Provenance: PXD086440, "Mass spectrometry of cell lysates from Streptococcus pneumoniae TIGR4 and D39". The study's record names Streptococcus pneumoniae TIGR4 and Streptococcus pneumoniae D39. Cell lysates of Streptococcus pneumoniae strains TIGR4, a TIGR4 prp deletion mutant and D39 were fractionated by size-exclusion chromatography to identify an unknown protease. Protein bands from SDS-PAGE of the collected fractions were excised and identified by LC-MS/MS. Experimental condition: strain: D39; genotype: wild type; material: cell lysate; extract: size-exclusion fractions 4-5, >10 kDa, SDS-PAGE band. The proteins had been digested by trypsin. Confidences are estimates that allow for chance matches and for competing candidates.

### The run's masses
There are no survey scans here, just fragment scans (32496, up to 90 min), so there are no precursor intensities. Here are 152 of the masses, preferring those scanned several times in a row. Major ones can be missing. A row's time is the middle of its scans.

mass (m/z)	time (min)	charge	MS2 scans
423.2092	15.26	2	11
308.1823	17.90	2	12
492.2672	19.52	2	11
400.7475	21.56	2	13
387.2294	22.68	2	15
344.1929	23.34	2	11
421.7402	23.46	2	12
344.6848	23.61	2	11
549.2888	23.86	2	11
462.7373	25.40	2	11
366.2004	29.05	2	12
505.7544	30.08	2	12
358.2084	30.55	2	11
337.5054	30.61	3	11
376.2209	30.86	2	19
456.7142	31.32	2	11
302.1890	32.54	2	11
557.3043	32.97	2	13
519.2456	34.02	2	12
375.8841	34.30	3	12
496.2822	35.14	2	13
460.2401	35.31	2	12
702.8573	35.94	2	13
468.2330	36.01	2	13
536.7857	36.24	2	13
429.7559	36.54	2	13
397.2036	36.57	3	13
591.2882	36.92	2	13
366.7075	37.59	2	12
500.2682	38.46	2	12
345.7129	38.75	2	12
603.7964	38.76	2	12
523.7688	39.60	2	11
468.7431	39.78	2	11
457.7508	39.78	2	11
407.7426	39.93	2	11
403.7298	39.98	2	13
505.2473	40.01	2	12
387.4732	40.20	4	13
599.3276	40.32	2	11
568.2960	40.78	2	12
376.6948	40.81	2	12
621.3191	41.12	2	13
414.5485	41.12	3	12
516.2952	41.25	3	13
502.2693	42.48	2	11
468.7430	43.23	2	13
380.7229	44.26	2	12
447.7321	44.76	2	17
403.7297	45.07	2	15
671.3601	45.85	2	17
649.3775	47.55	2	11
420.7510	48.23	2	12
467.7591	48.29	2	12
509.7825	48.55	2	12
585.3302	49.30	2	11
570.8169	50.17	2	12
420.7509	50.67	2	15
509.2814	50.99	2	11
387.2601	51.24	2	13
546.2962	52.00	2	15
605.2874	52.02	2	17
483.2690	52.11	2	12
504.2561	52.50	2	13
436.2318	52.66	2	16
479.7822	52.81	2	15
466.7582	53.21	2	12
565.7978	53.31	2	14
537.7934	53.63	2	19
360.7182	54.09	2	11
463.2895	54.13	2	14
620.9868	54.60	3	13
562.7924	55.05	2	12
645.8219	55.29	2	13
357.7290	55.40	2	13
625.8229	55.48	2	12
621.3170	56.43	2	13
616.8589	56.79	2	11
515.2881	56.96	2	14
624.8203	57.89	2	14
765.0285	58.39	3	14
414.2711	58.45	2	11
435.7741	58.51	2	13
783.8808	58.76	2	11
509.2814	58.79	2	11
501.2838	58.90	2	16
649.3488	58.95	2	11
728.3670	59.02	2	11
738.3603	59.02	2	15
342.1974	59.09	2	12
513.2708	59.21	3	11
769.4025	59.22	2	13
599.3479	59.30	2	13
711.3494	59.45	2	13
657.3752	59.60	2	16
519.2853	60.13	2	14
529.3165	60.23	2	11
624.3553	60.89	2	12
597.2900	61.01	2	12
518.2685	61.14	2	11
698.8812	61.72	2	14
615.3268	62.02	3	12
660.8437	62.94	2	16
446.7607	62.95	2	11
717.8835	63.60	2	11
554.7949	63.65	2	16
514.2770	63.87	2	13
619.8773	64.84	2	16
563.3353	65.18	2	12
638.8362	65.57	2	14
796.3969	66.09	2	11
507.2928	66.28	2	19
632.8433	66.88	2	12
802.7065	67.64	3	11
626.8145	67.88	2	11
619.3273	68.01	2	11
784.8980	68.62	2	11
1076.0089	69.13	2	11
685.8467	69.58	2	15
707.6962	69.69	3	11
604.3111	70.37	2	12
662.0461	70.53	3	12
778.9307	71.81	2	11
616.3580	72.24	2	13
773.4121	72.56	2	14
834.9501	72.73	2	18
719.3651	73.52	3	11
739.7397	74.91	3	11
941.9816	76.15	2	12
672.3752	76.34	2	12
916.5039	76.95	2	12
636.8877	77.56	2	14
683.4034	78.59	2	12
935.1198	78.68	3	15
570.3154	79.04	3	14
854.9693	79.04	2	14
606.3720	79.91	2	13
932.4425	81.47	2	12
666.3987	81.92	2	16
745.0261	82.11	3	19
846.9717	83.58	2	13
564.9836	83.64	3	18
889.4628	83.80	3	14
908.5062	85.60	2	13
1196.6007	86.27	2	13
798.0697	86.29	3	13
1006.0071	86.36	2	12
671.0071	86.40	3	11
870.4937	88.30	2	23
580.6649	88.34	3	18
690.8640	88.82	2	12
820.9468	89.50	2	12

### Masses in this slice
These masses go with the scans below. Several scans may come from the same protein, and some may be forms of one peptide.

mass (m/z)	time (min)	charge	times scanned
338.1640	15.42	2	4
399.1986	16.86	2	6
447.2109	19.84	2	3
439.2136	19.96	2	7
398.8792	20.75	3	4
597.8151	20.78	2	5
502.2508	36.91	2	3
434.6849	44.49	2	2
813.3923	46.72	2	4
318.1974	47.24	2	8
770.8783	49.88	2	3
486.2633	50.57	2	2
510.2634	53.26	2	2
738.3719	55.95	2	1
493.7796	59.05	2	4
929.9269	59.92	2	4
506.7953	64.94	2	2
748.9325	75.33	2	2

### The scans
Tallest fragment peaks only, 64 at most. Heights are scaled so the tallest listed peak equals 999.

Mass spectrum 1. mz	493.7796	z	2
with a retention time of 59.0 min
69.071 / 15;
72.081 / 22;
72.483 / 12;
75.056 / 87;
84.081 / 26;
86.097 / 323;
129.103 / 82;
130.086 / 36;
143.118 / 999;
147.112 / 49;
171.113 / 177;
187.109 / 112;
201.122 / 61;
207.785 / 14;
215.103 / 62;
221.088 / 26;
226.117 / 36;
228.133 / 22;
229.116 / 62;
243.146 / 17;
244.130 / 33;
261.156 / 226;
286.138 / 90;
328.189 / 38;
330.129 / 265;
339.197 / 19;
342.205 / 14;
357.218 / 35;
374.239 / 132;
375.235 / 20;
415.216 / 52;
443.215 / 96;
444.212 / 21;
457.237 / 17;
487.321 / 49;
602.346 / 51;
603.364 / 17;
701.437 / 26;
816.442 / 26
Sequence: GIDVDIINK
Chance of being right: 99%
From: Amino acid ABC transporter, amino acid-binding protein/permease protein (SPD_1098, A0A0H2ZPN9)
Assignments:
69.071 / 15 ?;
72.081 / 22 imm(V);
72.483 / 12 ?;
75.056 / 87 ?;
84.081 / 26 imm(K-NH3);
86.097 / 323 imm(L/I);
129.103 / 82 y(1)-H2O;
130.086 / 36 y(1)-NH3;
143.118 / 999 a(2);
147.112 / 49 y(1);
171.113 / 177 b(2);
187.109 / 112 internal-DV-CO;
201.122 / 61 internal-ID-CO;
207.785 / 14 ?;
215.103 / 62 internal-DV;
221.088 / 26 ?;
226.117 / 36 ?;
228.133 / 22 internal-IN;
229.116 / 62 internal-ID;
243.146 / 17 y(2)-H2O;
244.130 / 33 y(2)-NH3;
261.156 / 226 y(2);
286.138 / 90 b(3);
328.189 / 38 ?;
330.129 / 265 internal-DVD;
339.197 / 19 ?;
342.205 / 14 y(6)-H2O^2;
357.218 / 35 ?;
374.239 / 132 y(3);
375.235 / 20 ?;
415.216 / 52 ?;
443.215 / 96 ?;
444.212 / 21 ?;
457.237 / 17 ?;
487.321 / 49 y(4);
602.346 / 51 y(5);
603.364 / 17 ?;
701.437 / 26 ?;
816.442 / 26 y(7)

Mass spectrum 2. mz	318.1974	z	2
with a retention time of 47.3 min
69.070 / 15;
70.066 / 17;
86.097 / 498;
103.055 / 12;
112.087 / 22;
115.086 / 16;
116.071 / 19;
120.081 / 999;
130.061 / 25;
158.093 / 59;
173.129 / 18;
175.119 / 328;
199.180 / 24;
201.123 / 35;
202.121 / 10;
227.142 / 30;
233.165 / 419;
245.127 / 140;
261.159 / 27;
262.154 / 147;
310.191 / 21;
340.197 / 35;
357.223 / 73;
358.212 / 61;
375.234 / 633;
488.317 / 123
Sequence: unidentified

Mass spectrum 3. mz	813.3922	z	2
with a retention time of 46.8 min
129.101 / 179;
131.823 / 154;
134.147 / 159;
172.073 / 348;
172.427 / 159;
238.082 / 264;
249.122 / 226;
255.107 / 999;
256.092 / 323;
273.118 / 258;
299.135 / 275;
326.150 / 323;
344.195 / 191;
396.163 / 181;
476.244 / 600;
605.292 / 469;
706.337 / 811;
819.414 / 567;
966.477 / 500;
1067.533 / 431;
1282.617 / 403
Sequence: NGTASQTFLTENQSK
Chance of being right: 99%
From: Amino acid ABC transporter, amino acid-binding protein/permease protein (SPD_1098, A0A0H2ZPN9)
Assignments:
129.101 / 179 y(1)-H2O;
131.823 / 154 ?;
134.147 / 159 ?;
172.073 / 348 b(2);
172.427 / 159 ?;
238.082 / 264 ?;
249.122 / 226 internal-TF;
255.107 / 999 b(3)-H2O;
256.092 / 323 b(3)-NH3;
273.118 / 258 b(3);
299.135 / 275 ?;
326.150 / 323 b(4)-H2O;
344.195 / 191 y(3)-H2O;
396.163 / 181 ?;
476.244 / 600 y(4);
605.292 / 469 y(5);
706.337 / 811 y(6);
819.414 / 567 y(7);
966.477 / 500 y(8);
1067.533 / 431 y(9);
1282.617 / 403 y(11)

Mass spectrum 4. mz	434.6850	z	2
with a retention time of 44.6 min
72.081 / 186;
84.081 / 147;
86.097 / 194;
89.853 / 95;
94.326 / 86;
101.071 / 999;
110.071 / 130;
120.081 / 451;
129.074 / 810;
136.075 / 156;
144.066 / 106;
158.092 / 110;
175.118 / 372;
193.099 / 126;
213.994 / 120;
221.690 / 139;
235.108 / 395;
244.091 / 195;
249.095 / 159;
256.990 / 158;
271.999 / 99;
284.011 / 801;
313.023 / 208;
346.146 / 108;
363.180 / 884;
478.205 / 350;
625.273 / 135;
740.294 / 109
Sequence: GADFDGMR
Chance of being right: 99%
From: 4-hydroxy-tetrahydrodipicolinate reductase (dapB, Q04JJ1)
Assignments:
72.081 / 186 ?;
84.081 / 147 ?;
86.097 / 194 ?;
89.853 / 95 ?;
94.326 / 86 ?;
101.071 / 999 a(2);
110.071 / 130 ?;
120.081 / 451 imm(F);
129.074 / 810 ?;
136.075 / 156 ?;
144.066 / 106 ?;
158.092 / 110 y(1)-NH3;
175.118 / 372 y(1);
193.099 / 126 ?;
213.994 / 120 ?;
221.690 / 139 ?;
235.108 / 395 ?;
244.091 / 195 b(3);
249.095 / 159 ?;
256.990 / 158 ?;
271.999 / 99 ?;
284.011 / 801 ?;
313.023 / 208 ?;
346.146 / 108 y(3)-NH3;
363.180 / 884 y(3);
478.205 / 350 y(4);
625.273 / 135 y(5);
740.294 / 109 y(6)

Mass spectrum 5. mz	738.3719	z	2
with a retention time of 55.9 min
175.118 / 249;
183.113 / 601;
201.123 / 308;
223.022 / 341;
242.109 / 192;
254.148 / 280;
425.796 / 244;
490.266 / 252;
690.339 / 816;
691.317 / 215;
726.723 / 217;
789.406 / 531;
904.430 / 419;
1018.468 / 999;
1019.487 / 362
Sequence: VTASVNDVAESVER
Chance of being right: 99%
From: ATP-dependent Clp protease, ATP-binding subunit (SP_0338, A0A0H2UNL3)
Assignments:
175.118 / 249 y(1);
183.113 / 601 b(2)-H2O;
201.123 / 308 b(2);
223.022 / 341 ?;
242.109 / 192 ?;
254.148 / 280 b(3)-H2O;
425.796 / 244 ?;
490.266 / 252 y(4);
690.339 / 816 y(6);
691.317 / 215 ?;
726.723 / 217 ?;
789.406 / 531 y(7);
904.430 / 419 y(8);
1018.468 / 999 y(9);
1019.487 / 362 ?

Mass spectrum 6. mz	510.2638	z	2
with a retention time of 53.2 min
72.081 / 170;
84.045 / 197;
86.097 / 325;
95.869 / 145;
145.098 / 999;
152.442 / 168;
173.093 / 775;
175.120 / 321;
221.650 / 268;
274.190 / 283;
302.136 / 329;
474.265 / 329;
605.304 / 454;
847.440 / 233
Sequence: TAELMAEVR
Chance of being right: 99%
From: 4-hydroxy-tetrahydrodipicolinate reductase (dapB, Q04JJ1)
Assignments:
72.081 / 170 imm(V);
84.045 / 197 imm(E-H2O);
86.097 / 325 imm(L/I);
95.869 / 145 ?;
145.098 / 999 a(2);
152.442 / 168 ?;
173.093 / 775 b(2);
175.120 / 321 y(1);
221.650 / 268 ?;
274.190 / 283 y(2);
302.136 / 329 b(3);
474.265 / 329 y(4);
605.304 / 454 y(5);
847.440 / 233 y(7)

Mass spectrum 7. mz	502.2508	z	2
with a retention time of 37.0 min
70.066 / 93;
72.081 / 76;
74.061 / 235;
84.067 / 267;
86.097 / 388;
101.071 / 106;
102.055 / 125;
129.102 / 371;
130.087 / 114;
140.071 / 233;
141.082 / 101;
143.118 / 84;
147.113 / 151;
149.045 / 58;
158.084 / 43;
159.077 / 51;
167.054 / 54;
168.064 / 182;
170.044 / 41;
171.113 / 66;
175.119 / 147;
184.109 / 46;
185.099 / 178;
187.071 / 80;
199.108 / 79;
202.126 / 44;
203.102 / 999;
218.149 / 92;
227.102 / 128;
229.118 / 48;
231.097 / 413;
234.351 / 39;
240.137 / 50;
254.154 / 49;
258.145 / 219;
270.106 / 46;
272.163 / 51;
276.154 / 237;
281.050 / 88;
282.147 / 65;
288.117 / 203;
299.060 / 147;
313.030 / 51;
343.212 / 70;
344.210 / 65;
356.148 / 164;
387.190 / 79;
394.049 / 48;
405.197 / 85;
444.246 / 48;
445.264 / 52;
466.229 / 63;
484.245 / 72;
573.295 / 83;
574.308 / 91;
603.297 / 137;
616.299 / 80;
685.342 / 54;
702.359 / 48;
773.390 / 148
Sequence: TEGLTPEEK
Chance of being right: 99%
From: UPF0291 protein SPD_1303 (SPD_1303, Q04JM9)
Assignments:
70.066 / 93 imm(P);
72.081 / 76 ?;
74.061 / 235 a(1);
84.067 / 267 ?;
86.097 / 388 imm(L/I);
101.071 / 106 ?;
102.055 / 125 imm(E);
129.102 / 371 y(1)-H2O;
130.087 / 114 y(1)-NH3;
140.071 / 233 ?;
141.082 / 101 ?;
143.118 / 84 internal-GL-CO;
147.113 / 151 y(1);
149.045 / 58 ?;
158.084 / 43 ?;
159.077 / 51 internal-EG-CO;
167.054 / 54 ?;
168.064 / 182 ?;
170.044 / 41 ?;
171.113 / 66 internal-GL;
175.119 / 147 ?;
184.109 / 46 ?;
185.099 / 178 ?;
187.071 / 80 internal-EG;
199.108 / 79 internal-TP;
202.126 / 44 ?;
203.102 / 999 a(2);
218.149 / 92 ?;
227.102 / 128 internal-PE;
229.118 / 48 ?;
231.097 / 413 b(2);
234.351 / 39 ?;
240.137 / 50 ?;
254.154 / 49 ?;
258.145 / 219 y(2)-H2O;
270.106 / 46 b(3)-H2O;
272.163 / 51 ?;
276.154 / 237 y(2);
281.050 / 88 ?;
282.147 / 65 ?;
288.117 / 203 b(3);
299.060 / 147 ?;
313.030 / 51 ?;
343.212 / 70 ?;
344.210 / 65 ?;
356.148 / 164 ?;
387.190 / 79 y(3)-H2O;
394.049 / 48 ?;
405.197 / 85 y(3);
444.246 / 48 ?;
445.264 / 52 ?;
466.229 / 63 ?;
484.245 / 72 ?;
573.295 / 83 ?;
574.308 / 91 ?;
603.297 / 137 y(5);
616.299 / 80 ?;
685.342 / 54 ?;
702.359 / 48 ?;
773.390 / 148 ?

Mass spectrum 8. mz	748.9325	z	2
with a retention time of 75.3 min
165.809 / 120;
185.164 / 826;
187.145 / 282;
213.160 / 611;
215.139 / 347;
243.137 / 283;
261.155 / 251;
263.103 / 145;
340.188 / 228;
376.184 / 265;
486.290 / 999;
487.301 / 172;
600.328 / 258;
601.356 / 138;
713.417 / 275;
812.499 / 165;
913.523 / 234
Sequence: LVLEETVLNPLEK
Chance of being right: 99%
From: NADPH-dependent FMN reductase, putative (SPD_1375, A0A0H2ZRU6)
Assignments:
165.809 / 120 ?;
185.164 / 826 a(2);
187.145 / 282 ?;
213.160 / 611 b(2);
215.139 / 347 ?;
243.137 / 283 ?;
261.155 / 251 ?;
263.103 / 145 ?;
340.188 / 228 internal-PLE;
376.184 / 265 ?;
486.290 / 999 y(4);
487.301 / 172 ?;
600.328 / 258 y(5);
601.356 / 138 ?;
713.417 / 275 y(6);
812.499 / 165 y(7);
913.523 / 234 y(8)

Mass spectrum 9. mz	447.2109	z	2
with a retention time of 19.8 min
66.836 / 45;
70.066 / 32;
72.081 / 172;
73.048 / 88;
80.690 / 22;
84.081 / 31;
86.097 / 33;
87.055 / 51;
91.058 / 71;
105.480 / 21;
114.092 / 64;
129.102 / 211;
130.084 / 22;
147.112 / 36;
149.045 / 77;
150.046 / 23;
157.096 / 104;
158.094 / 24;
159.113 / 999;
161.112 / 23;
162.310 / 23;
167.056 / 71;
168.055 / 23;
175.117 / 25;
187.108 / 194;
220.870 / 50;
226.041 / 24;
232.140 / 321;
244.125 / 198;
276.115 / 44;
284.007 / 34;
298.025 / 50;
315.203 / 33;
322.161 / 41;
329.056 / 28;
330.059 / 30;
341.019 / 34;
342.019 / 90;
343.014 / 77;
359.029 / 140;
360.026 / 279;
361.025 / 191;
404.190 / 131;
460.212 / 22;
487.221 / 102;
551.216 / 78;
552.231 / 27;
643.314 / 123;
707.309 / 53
Sequence: SVGVM(ox)GDGR
Chance of being right: 99%
From: GMP synthase [glutamine-hydrolyzing] (guaA, Q04JQ8)
Assignments:
66.836 / 45 ?;
70.066 / 32 ?;
72.081 / 172 imm(V);
73.048 / 88 ?;
80.690 / 22 ?;
84.081 / 31 ?;
86.097 / 33 ?;
87.055 / 51 ?;
91.058 / 71 ?;
105.480 / 21 ?;
114.092 / 64 ?;
129.102 / 211 internal-VG-CO;
130.084 / 22 ?;
147.112 / 36 ?;
149.045 / 77 ?;
150.046 / 23 ?;
157.096 / 104 internal-VG;
158.094 / 24 y(1)-NH3;
159.113 / 999 a(2);
161.112 / 23 ?;
162.310 / 23 ?;
167.056 / 71 ?;
168.055 / 23 ?;
175.117 / 25 y(1);
187.108 / 194 b(2);
220.870 / 50 ?;
226.041 / 24 ?;
232.140 / 321 y(2);
244.125 / 198 b(3);
276.115 / 44 y(5)^2;
284.007 / 34 ?;
298.025 / 50 ?;
315.203 / 33 ?;
322.161 / 41 ?;
329.056 / 28 ?;
330.059 / 30 ?;
341.019 / 34 ?;
342.019 / 90 ?;
343.014 / 77 ?;
359.029 / 140 ?;
360.026 / 279 ?;
361.025 / 191 ?;
404.190 / 131 y(4);
460.212 / 22 ?;
487.221 / 102 y(5)-CH4SO;
551.216 / 78 y(5);
552.231 / 27 ?;
643.314 / 123 y(7)-CH4SO;
707.309 / 53 y(7)

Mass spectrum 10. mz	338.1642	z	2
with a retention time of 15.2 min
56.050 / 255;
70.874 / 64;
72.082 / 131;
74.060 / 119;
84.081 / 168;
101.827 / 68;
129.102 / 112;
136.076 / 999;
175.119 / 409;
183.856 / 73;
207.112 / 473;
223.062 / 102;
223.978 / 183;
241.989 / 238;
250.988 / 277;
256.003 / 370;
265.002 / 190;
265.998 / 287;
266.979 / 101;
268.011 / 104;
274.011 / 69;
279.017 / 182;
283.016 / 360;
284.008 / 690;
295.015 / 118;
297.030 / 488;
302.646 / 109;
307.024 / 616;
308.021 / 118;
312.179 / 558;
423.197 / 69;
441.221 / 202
Sequence: no peptide assigned

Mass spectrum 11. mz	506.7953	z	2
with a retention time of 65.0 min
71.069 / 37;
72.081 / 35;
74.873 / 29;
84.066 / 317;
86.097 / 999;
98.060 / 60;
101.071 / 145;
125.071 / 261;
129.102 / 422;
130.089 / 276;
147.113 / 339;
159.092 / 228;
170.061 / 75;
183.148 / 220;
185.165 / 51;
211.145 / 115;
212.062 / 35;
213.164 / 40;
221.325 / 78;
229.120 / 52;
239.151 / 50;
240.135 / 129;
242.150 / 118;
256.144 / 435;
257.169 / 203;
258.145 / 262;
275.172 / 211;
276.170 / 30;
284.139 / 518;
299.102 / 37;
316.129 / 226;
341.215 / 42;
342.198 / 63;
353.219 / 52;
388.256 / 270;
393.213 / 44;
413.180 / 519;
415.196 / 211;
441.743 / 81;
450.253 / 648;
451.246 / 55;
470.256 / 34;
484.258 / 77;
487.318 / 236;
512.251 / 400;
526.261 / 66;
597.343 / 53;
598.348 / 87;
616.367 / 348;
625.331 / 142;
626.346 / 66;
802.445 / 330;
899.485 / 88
Sequence: IPWEVLQK
Chance of being right: 99%
From: GMP synthase [glutamine-hydrolyzing] (guaA, Q04JQ8)
Assignments:
71.069 / 37 ?;
72.081 / 35 imm(V);
74.873 / 29 ?;
84.066 / 317 ?;
86.097 / 999 imm(L/I);
98.060 / 60 ?;
101.071 / 145 imm(Q);
125.071 / 261 ?;
129.102 / 422 y(1)-H2O;
130.089 / 276 ?;
147.113 / 339 y(1);
159.092 / 228 imm(W);
170.061 / 75 ?;
183.148 / 220 a(2);
185.165 / 51 ?;
211.145 / 115 b(2);
212.062 / 35 ?;
213.164 / 40 ?;
221.325 / 78 ?;
229.120 / 52 internal-EV;
239.151 / 50 ?;
240.135 / 129 ?;
242.150 / 118 internal-LQ;
256.144 / 435 internal-PW-CO;
257.169 / 203 ?;
258.145 / 262 y(2)-NH3;
275.172 / 211 y(2);
276.170 / 30 ?;
284.139 / 518 internal-PW;
299.102 / 37 ?;
316.129 / 226 internal-WE;
341.215 / 42 ?;
342.198 / 63 ?;
353.219 / 52 ?;
388.256 / 270 y(3);
393.213 / 44 y(6)-NH3^2;
413.180 / 519 internal-PWE;
415.196 / 211 internal-WEV;
441.743 / 81 y(7)-NH3^2;
450.253 / 648 y(7)^2;
451.246 / 55 ?;
470.256 / 34 ?;
484.258 / 77 ?;
487.318 / 236 y(4);
512.251 / 400 internal-PWEV;
526.261 / 66 b(4);
597.343 / 53 a(5);
598.348 / 87 y(5)-H2O;
616.367 / 348 y(5);
625.331 / 142 b(5);
626.346 / 66 ?;
802.445 / 330 y(6);
899.485 / 88 y(7)

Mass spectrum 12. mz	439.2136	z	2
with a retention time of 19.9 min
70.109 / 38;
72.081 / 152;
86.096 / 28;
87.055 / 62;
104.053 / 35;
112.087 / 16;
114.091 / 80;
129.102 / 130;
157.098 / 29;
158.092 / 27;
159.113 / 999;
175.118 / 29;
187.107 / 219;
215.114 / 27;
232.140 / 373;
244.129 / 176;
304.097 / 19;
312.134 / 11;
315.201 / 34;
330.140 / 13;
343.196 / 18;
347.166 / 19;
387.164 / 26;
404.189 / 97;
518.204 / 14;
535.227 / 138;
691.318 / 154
Against scan 9, the neutral mass is about 15.99 Da lighter. The peaks in common include scan 9's b(2), b(3), y(1), y(2) and y(4). Shifted by that mass: that scan's y(5) to 535.227, y(7) to 691.318.
Sequence: SVGVMGDGR
Chance of being right: 99%
From: GMP synthase [glutamine-hydrolyzing] (guaA, Q04JQ8)
Assignments:
70.109 / 38 ?;
72.081 / 152 imm(V);
86.096 / 28 ?;
87.055 / 62 ?;
104.053 / 35 imm(M);
112.087 / 16 imm(R-NH3);
114.091 / 80 ?;
129.102 / 130 internal-VG-CO;
157.098 / 29 internal-VG;
158.092 / 27 y(1)-NH3;
159.113 / 999 a(2);
175.118 / 29 y(1);
187.107 / 219 b(2);
215.114 / 27 y(2)-NH3;
232.140 / 373 y(2);
244.129 / 176 b(3);
304.097 / 19 internal-MGD;
312.134 / 11 ?;
315.201 / 34 a(4);
330.140 / 13 y(3)-NH3;
343.196 / 18 b(4);
347.166 / 19 y(3);
387.164 / 26 y(4)-NH3;
404.189 / 97 y(4);
518.204 / 14 y(5)-NH3;
535.227 / 138 y(5);
691.318 / 154 y(7)

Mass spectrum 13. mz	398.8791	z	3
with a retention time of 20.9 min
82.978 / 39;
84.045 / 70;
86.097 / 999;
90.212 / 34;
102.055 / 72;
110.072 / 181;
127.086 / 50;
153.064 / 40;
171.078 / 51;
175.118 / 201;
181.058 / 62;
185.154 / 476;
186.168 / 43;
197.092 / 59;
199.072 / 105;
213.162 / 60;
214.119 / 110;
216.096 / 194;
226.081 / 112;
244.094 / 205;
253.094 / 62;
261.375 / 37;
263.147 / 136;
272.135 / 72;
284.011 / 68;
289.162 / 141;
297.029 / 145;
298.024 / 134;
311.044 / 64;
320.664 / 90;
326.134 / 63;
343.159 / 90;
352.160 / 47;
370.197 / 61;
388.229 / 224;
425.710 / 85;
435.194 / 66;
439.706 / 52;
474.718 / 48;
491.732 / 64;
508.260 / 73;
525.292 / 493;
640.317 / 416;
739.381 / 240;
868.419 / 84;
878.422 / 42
Sequence: IVNEVDHVNR
Chance of being right: 99%
From: GMP synthase [glutamine-hydrolyzing] (guaA, Q04JQ8)
Assignments:
82.978 / 39 ?;
84.045 / 70 imm(E-H2O);
86.097 / 999 imm(L/I);
90.212 / 34 ?;
102.055 / 72 imm(E);
110.072 / 181 imm(H);
127.086 / 50 ?;
153.064 / 40 ?;
171.078 / 51 ?;
175.118 / 201 y(1);
181.058 / 62 ?;
185.154 / 476 ?;
186.168 / 43 ?;
197.092 / 59 ?;
199.072 / 105 ?;
213.162 / 60 b(2);
214.119 / 110 internal-VN;
216.096 / 194 internal-NE-CO;
226.081 / 112 internal-NE-H2O;
244.094 / 205 internal-NE;
253.094 / 62 internal-DH;
261.375 / 37 ?;
263.147 / 136 y(4)^2;
272.135 / 72 y(2)-NH3;
284.011 / 68 ?;
289.162 / 141 y(2);
297.029 / 145 ?;
298.024 / 134 ?;
311.044 / 64 ?;
320.664 / 90 y(5)^2;
326.134 / 63 ?;
343.159 / 90 internal-VNE;
352.160 / 47 internal-VDH;
370.197 / 61 y(6)^2;
388.229 / 224 y(3);
425.710 / 85 y(7)-H2O^2;
435.194 / 66 ?;
439.706 / 52 ?;
474.718 / 48 ?;
491.732 / 64 y(8)^2;
508.260 / 73 y(4)-NH3;
525.292 / 493 y(4);
640.317 / 416 y(5);
739.381 / 240 y(6);
868.419 / 84 y(7);
878.422 / 42 ?

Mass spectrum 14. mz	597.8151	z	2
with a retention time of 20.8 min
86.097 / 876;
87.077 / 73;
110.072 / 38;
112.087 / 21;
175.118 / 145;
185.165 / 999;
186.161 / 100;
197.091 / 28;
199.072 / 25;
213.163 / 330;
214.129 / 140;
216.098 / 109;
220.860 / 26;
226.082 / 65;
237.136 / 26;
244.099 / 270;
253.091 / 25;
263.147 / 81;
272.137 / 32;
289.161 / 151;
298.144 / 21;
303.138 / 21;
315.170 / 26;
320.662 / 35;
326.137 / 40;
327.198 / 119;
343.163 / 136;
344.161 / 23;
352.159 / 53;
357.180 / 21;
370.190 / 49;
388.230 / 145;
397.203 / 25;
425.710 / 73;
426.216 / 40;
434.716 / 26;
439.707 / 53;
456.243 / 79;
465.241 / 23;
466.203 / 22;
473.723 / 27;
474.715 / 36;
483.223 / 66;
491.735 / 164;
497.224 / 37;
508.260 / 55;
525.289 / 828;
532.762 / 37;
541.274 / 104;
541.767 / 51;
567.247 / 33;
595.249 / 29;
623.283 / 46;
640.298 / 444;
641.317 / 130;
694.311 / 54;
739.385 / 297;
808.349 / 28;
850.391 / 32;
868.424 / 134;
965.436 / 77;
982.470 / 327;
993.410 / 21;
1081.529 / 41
The same neutral mass as scan 13, in a different charge state and at about the same time. Shared peaks include that scan's y(2), y(3), y(4), y(5)^2, y(6), y(6)^2, y(7) and y(8)^2.
Sequence: IVNEVDHVNR
Chance of being right: 99%
From: GMP synthase [glutamine-hydrolyzing] (guaA, Q04JQ8)
Assignments:
86.097 / 876 imm(L/I);
87.077 / 73 ?;
110.072 / 38 imm(H);
112.087 / 21 imm(R-NH3);
175.118 / 145 y(1);
185.165 / 999 a(2);
186.161 / 100 ?;
197.091 / 28 ?;
199.072 / 25 ?;
213.163 / 330 b(2);
214.129 / 140 ?;
216.098 / 109 ?;
220.860 / 26 ?;
226.082 / 65 ?;
237.136 / 26 internal-HV;
244.099 / 270 ?;
253.091 / 25 internal-DH;
263.147 / 81 ?;
272.137 / 32 y(2)-NH3;
289.161 / 151 y(2);
298.144 / 21 ?;
303.138 / 21 ?;
315.170 / 26 ?;
320.662 / 35 y(5)^2;
326.137 / 40 ?;
327.198 / 119 b(3);
343.163 / 136 internal-VNE;
344.161 / 23 ?;
352.159 / 53 internal-VDH;
357.180 / 21 ?;
370.190 / 49 y(6)^2;
388.230 / 145 y(3);
397.203 / 25 ?;
425.710 / 73 y(7)-H2O^2;
426.216 / 40 ?;
434.716 / 26 y(7)^2;
439.707 / 53 ?;
456.243 / 79 b(4);
465.241 / 23 ?;
466.203 / 22 internal-DHVN;
473.723 / 27 ?;
474.715 / 36 ?;
483.223 / 66 y(8)-NH3^2;
491.735 / 164 y(8)^2;
497.224 / 37 ?;
508.260 / 55 y(4)-NH3;
525.289 / 828 y(4);
532.762 / 37 y(9)-NH3^2;
541.274 / 104 y(9)^2;
541.767 / 51 ?;
567.247 / 33 ?;
595.249 / 29 ?;
623.283 / 46 y(5)-NH3;
640.298 / 444 ?;
641.317 / 130 ?;
694.311 / 54 ?;
739.385 / 297 y(6);
808.349 / 28 ?;
850.391 / 32 ?;
868.424 / 134 y(7);
965.436 / 77 y(8)-NH3;
982.470 / 327 y(8);
993.410 / 21 ?;
1081.529 / 41 y(9)

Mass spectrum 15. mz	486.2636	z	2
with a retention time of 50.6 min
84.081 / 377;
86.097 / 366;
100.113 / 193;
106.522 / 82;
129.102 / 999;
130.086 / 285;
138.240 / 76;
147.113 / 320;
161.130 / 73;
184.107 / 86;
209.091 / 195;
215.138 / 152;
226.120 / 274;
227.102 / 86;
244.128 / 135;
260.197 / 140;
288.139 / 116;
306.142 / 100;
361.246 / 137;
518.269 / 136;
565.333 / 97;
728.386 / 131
Sequence: DKYGFTIK
Chance of being right: 99%
From: Amino acid ABC transporter, amino acid-binding protein/permease protein (SPD_1098, A0A0H2ZPN9)
Assignments:
84.081 / 377 imm(K-NH3);
86.097 / 366 imm(L/I);
100.113 / 193 ?;
106.522 / 82 ?;
129.102 / 999 y(1)-H2O;
130.086 / 285 y(1)-NH3;
138.240 / 76 ?;
147.113 / 320 y(1);
161.130 / 73 ?;
184.107 / 86 ?;
209.091 / 195 ?;
215.138 / 152 internal-TI;
226.120 / 274 b(2)-H2O;
227.102 / 86 b(2)-NH3;
244.128 / 135 b(2);
260.197 / 140 y(2);
288.139 / 116 ?;
306.142 / 100 b(5)^2;
361.246 / 137 y(3);
518.269 / 136 ?;
565.333 / 97 y(5);
728.386 / 131 y(6)

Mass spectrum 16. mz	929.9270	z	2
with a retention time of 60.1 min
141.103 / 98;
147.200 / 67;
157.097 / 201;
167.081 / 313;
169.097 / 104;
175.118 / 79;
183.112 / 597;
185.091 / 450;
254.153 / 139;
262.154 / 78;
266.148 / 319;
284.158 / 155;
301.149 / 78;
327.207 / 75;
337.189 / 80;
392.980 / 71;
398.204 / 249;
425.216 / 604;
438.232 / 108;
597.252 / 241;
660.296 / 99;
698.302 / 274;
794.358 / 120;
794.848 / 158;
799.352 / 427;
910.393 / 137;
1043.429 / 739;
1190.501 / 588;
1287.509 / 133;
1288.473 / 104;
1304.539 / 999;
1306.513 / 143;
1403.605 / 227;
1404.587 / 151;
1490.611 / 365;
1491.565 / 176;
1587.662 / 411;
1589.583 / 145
Sequence: VTAPSVNFDETTGDYSR
Chance of being right: 99%
From: Large ribosomal subunit protein bL32 (rpmF, Q04I37)
Assignments:
141.103 / 98 internal-AP-CO;
147.200 / 67 ?;
157.097 / 201 internal-PS-CO;
167.081 / 313 internal-PS-H2O;
169.097 / 104 internal-AP;
175.118 / 79 y(1);
183.112 / 597 b(2)-H2O;
185.091 / 450 internal-PS;
254.153 / 139 b(3)-H2O;
262.154 / 78 y(2);
266.148 / 319 internal-PSV-H2O;
284.158 / 155 internal-PSV;
301.149 / 78 internal-SVN;
327.207 / 75 ?;
337.189 / 80 ?;
392.980 / 71 ?;
398.204 / 249 internal-PSVN;
425.216 / 604 y(3);
438.232 / 108 b(5)-H2O;
597.252 / 241 y(5);
660.296 / 99 internal-PSVNFD;
698.302 / 274 y(6);
794.358 / 120 y(14)^2;
794.848 / 158 ?;
799.352 / 427 y(7);
910.393 / 137 y(8)-H2O;
1043.429 / 739 y(9);
1190.501 / 588 y(10);
1287.509 / 133 y(11)-NH3;
1288.473 / 104 ?;
1304.539 / 999 y(11);
1306.513 / 143 ?;
1403.605 / 227 y(12);
1404.587 / 151 ?;
1490.611 / 365 y(13);
1491.565 / 176 ?;
1587.662 / 411 y(14);
1589.583 / 145 ?

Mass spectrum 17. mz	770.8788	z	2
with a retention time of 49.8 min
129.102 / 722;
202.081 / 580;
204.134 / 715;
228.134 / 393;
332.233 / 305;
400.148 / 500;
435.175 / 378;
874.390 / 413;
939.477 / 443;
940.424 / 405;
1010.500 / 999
Sequence: ESSNIASYEDLKGK
Chance of being right: 90%
From: Amino acid ABC transporter, amino acid-binding protein/permease protein (SPD_1098, A0A0H2ZPN9)
Assignments:
129.102 / 722 y(1)-H2O;
202.081 / 580 internal-SN;
204.134 / 715 y(2);
228.134 / 393 internal-NI;
332.233 / 305 y(3);
400.148 / 500 b(4)-H2O;
435.175 / 378 ?;
874.390 / 413 ?;
939.477 / 443 y(8);
940.424 / 405 ?;
1010.500 / 999 y(9)

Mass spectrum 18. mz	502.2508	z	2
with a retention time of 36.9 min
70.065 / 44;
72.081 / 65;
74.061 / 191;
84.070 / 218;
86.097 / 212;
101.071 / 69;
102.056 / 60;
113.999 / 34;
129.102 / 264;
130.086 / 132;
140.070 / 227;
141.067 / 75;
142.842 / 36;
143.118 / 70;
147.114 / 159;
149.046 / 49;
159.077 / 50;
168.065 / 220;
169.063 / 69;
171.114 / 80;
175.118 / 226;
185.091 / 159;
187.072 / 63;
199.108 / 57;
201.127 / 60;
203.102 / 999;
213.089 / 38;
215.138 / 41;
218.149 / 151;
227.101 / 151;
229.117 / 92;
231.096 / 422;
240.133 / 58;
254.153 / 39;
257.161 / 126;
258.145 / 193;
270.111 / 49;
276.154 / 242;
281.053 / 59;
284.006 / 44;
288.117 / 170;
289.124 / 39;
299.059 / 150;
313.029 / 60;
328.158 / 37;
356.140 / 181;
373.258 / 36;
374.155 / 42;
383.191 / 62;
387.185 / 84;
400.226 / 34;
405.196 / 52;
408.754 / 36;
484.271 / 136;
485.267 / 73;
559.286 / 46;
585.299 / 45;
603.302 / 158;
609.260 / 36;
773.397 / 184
The same precursor as scan 7 and at about the same time. Recurring here: scan 7's b(2), b(3), y(1), y(2), y(3) and y(5).
Sequence: TEGLTPEEK
Chance of being right: 99%
From: UPF0291 protein SPD_1303 (SPD_1303, Q04JM9)
Assignments:
70.065 / 44 imm(P);
72.081 / 65 ?;
74.061 / 191 a(1);
84.070 / 218 ?;
86.097 / 212 imm(L/I);
101.071 / 69 ?;
102.056 / 60 imm(E);
113.999 / 34 ?;
129.102 / 264 y(1)-H2O;
130.086 / 132 y(1)-NH3;
140.070 / 227 ?;
141.067 / 75 ?;
142.842 / 36 ?;
143.118 / 70 internal-GL-CO;
147.114 / 159 y(1);
149.046 / 49 ?;
159.077 / 50 internal-EG-CO;
168.065 / 220 ?;
169.063 / 69 ?;
171.114 / 80 internal-GL;
175.118 / 226 ?;
185.091 / 159 ?;
187.072 / 63 internal-EG;
199.108 / 57 internal-TP;
201.127 / 60 ?;
203.102 / 999 a(2);
213.089 / 38 b(2)-H2O;
215.138 / 41 internal-LT;
218.149 / 151 ?;
227.101 / 151 internal-PE;
229.117 / 92 ?;
231.096 / 422 b(2);
240.133 / 58 ?;
254.153 / 39 ?;
257.161 / 126 ?;
258.145 / 193 y(2)-H2O;
270.111 / 49 b(3)-H2O;
276.154 / 242 y(2);
281.053 / 59 ?;
284.006 / 44 ?;
288.117 / 170 b(3);
289.124 / 39 ?;
299.059 / 150 ?;
313.029 / 60 ?;
328.158 / 37 ?;
356.140 / 181 ?;
373.258 / 36 ?;
374.155 / 42 ?;
383.191 / 62 b(4)-H2O;
387.185 / 84 y(3)-H2O;
400.226 / 34 ?;
405.196 / 52 y(3);
408.754 / 36 ?;
484.271 / 136 ?;
485.267 / 73 ?;
559.286 / 46 ?;
585.299 / 45 ?;
603.302 / 158 y(5);
609.260 / 36 ?;
773.397 / 184 y(7)

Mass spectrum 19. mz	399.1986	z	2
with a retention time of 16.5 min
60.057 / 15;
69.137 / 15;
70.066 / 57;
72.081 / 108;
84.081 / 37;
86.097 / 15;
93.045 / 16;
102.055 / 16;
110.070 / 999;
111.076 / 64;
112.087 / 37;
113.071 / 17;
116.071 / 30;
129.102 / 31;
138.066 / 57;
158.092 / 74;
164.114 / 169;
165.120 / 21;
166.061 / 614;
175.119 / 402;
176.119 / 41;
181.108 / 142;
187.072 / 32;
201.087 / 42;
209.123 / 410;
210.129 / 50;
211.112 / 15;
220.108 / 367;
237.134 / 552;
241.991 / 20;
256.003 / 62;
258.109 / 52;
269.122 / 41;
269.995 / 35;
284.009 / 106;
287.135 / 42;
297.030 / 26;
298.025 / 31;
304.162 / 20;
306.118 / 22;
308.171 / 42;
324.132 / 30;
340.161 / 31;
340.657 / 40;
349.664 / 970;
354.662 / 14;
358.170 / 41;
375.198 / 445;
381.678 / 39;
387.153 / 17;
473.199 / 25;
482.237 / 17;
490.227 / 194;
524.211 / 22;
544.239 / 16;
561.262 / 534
Sequence: VHADAER
Chance of being right: 99%
From: ATP-dependent Clp protease proteolytic subunit (clpP, Q04LF4)
Assignments:
60.057 / 15 ?;
69.137 / 15 ?;
70.066 / 57 ?;
72.081 / 108 imm(V);
84.081 / 37 ?;
86.097 / 15 ?;
93.045 / 16 ?;
102.055 / 16 imm(E);
110.070 / 999 imm(H);
111.076 / 64 imm(H) isotope;
112.087 / 37 imm(R-NH3);
113.071 / 17 ?;
116.071 / 30 ?;
129.102 / 31 ?;
138.066 / 57 ?;
158.092 / 74 y(1)-NH3;
164.114 / 169 ?;
165.120 / 21 ?;
166.061 / 614 ?;
175.119 / 402 y(1);
176.119 / 41 ?;
181.108 / 142 ?;
187.072 / 32 internal-AD;
201.087 / 42 internal-AE;
209.123 / 410 ?;
210.129 / 50 ?;
211.112 / 15 ?;
220.108 / 367 ?;
237.134 / 552 b(2);
241.991 / 20 ?;
256.003 / 62 ?;
258.109 / 52 internal-ADA;
269.122 / 41 ?;
269.995 / 35 ?;
284.009 / 106 ?;
287.135 / 42 y(2)-NH3;
297.030 / 26 ?;
298.025 / 31 ?;
304.162 / 20 y(2);
306.118 / 22 ?;
308.171 / 42 b(3);
324.132 / 30 internal-HAD;
340.161 / 31 ?;
340.657 / 40 y(6)-H2O^2;
349.664 / 970 y(6)^2;
354.662 / 14 ?;
358.170 / 41 y(3)-NH3;
375.198 / 445 y(3);
381.678 / 39 ?;
387.153 / 17 internal-ADAE;
473.199 / 25 y(4)-NH3;
482.237 / 17 ?;
490.227 / 194 y(4);
524.211 / 22 ?;
544.239 / 16 y(5)-NH3;
561.262 / 534 y(5)

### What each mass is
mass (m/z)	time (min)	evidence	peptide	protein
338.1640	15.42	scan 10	no label	-
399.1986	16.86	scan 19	VHADAER	clpP
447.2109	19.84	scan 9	SVGVM(ox)GDGR	guaA
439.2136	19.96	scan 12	SVGVMGDGR	guaA
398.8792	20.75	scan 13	IVNEVDHVNR	guaA
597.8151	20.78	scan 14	IVNEVDHVNR	guaA
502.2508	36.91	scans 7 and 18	TEGLTPEEK	SPD_1303
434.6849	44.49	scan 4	GADFDGMR	dapB
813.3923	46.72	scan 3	NGTASQTFLTENQSK	Amino acid ABC transporter, amino acid-binding protein/permease protein (A0A0H2ZPN9)
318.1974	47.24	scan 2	no label	-
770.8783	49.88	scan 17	ESSNIASYEDLKGK	Amino acid ABC transporter, amino acid-binding protein/permease protein (A0A0H2ZPN9)
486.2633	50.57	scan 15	DKYGFTIK	Amino acid ABC transporter, amino acid-binding protein/permease protein (A0A0H2ZPN9)
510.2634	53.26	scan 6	TAELMAEVR	dapB
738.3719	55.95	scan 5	VTASVNDVAESVER	ATP-dependent Clp protease, ATP-binding subunit (A0A0H2UNL3)
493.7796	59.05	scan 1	GIDVDIINK	Amino acid ABC transporter, amino acid-binding protein/permease protein (A0A0H2ZPN9)
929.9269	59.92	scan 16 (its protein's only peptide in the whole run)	VTAPSVNFDETTGDYSR	rpmF (rests on one peptide)
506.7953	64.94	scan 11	IPWEVLQK	guaA
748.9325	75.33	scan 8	LVLEETVLNPLEK	NADPH-dependent FMN reductase, putative (A0A0H2ZRU6)

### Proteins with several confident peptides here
- Scans 1, 3, 15 and 17: 4 peptides of Amino acid ABC transporter, amino acid-binding protein/permease protein (SPD_1098, A0A0H2ZPN9). These scans cover residues 48-56, 150-157, 361-374 and 380-394 of its 721 residues.
- Scans 4 and 6: 2 peptides of 4-hydroxy-tetrahydrodipicolinate reductase (dapB, Q04JJ1). These scans cover residues 160-168 and 187-194 of its 255 residues.
- Scans 9, 11, 12, 13 and 14: 3 peptides of GMP synthase [glutamine-hydrolyzing] (guaA, Q04JQ8). These scans cover residues 451-459, 483-490 and 495-504 of its 520 residues.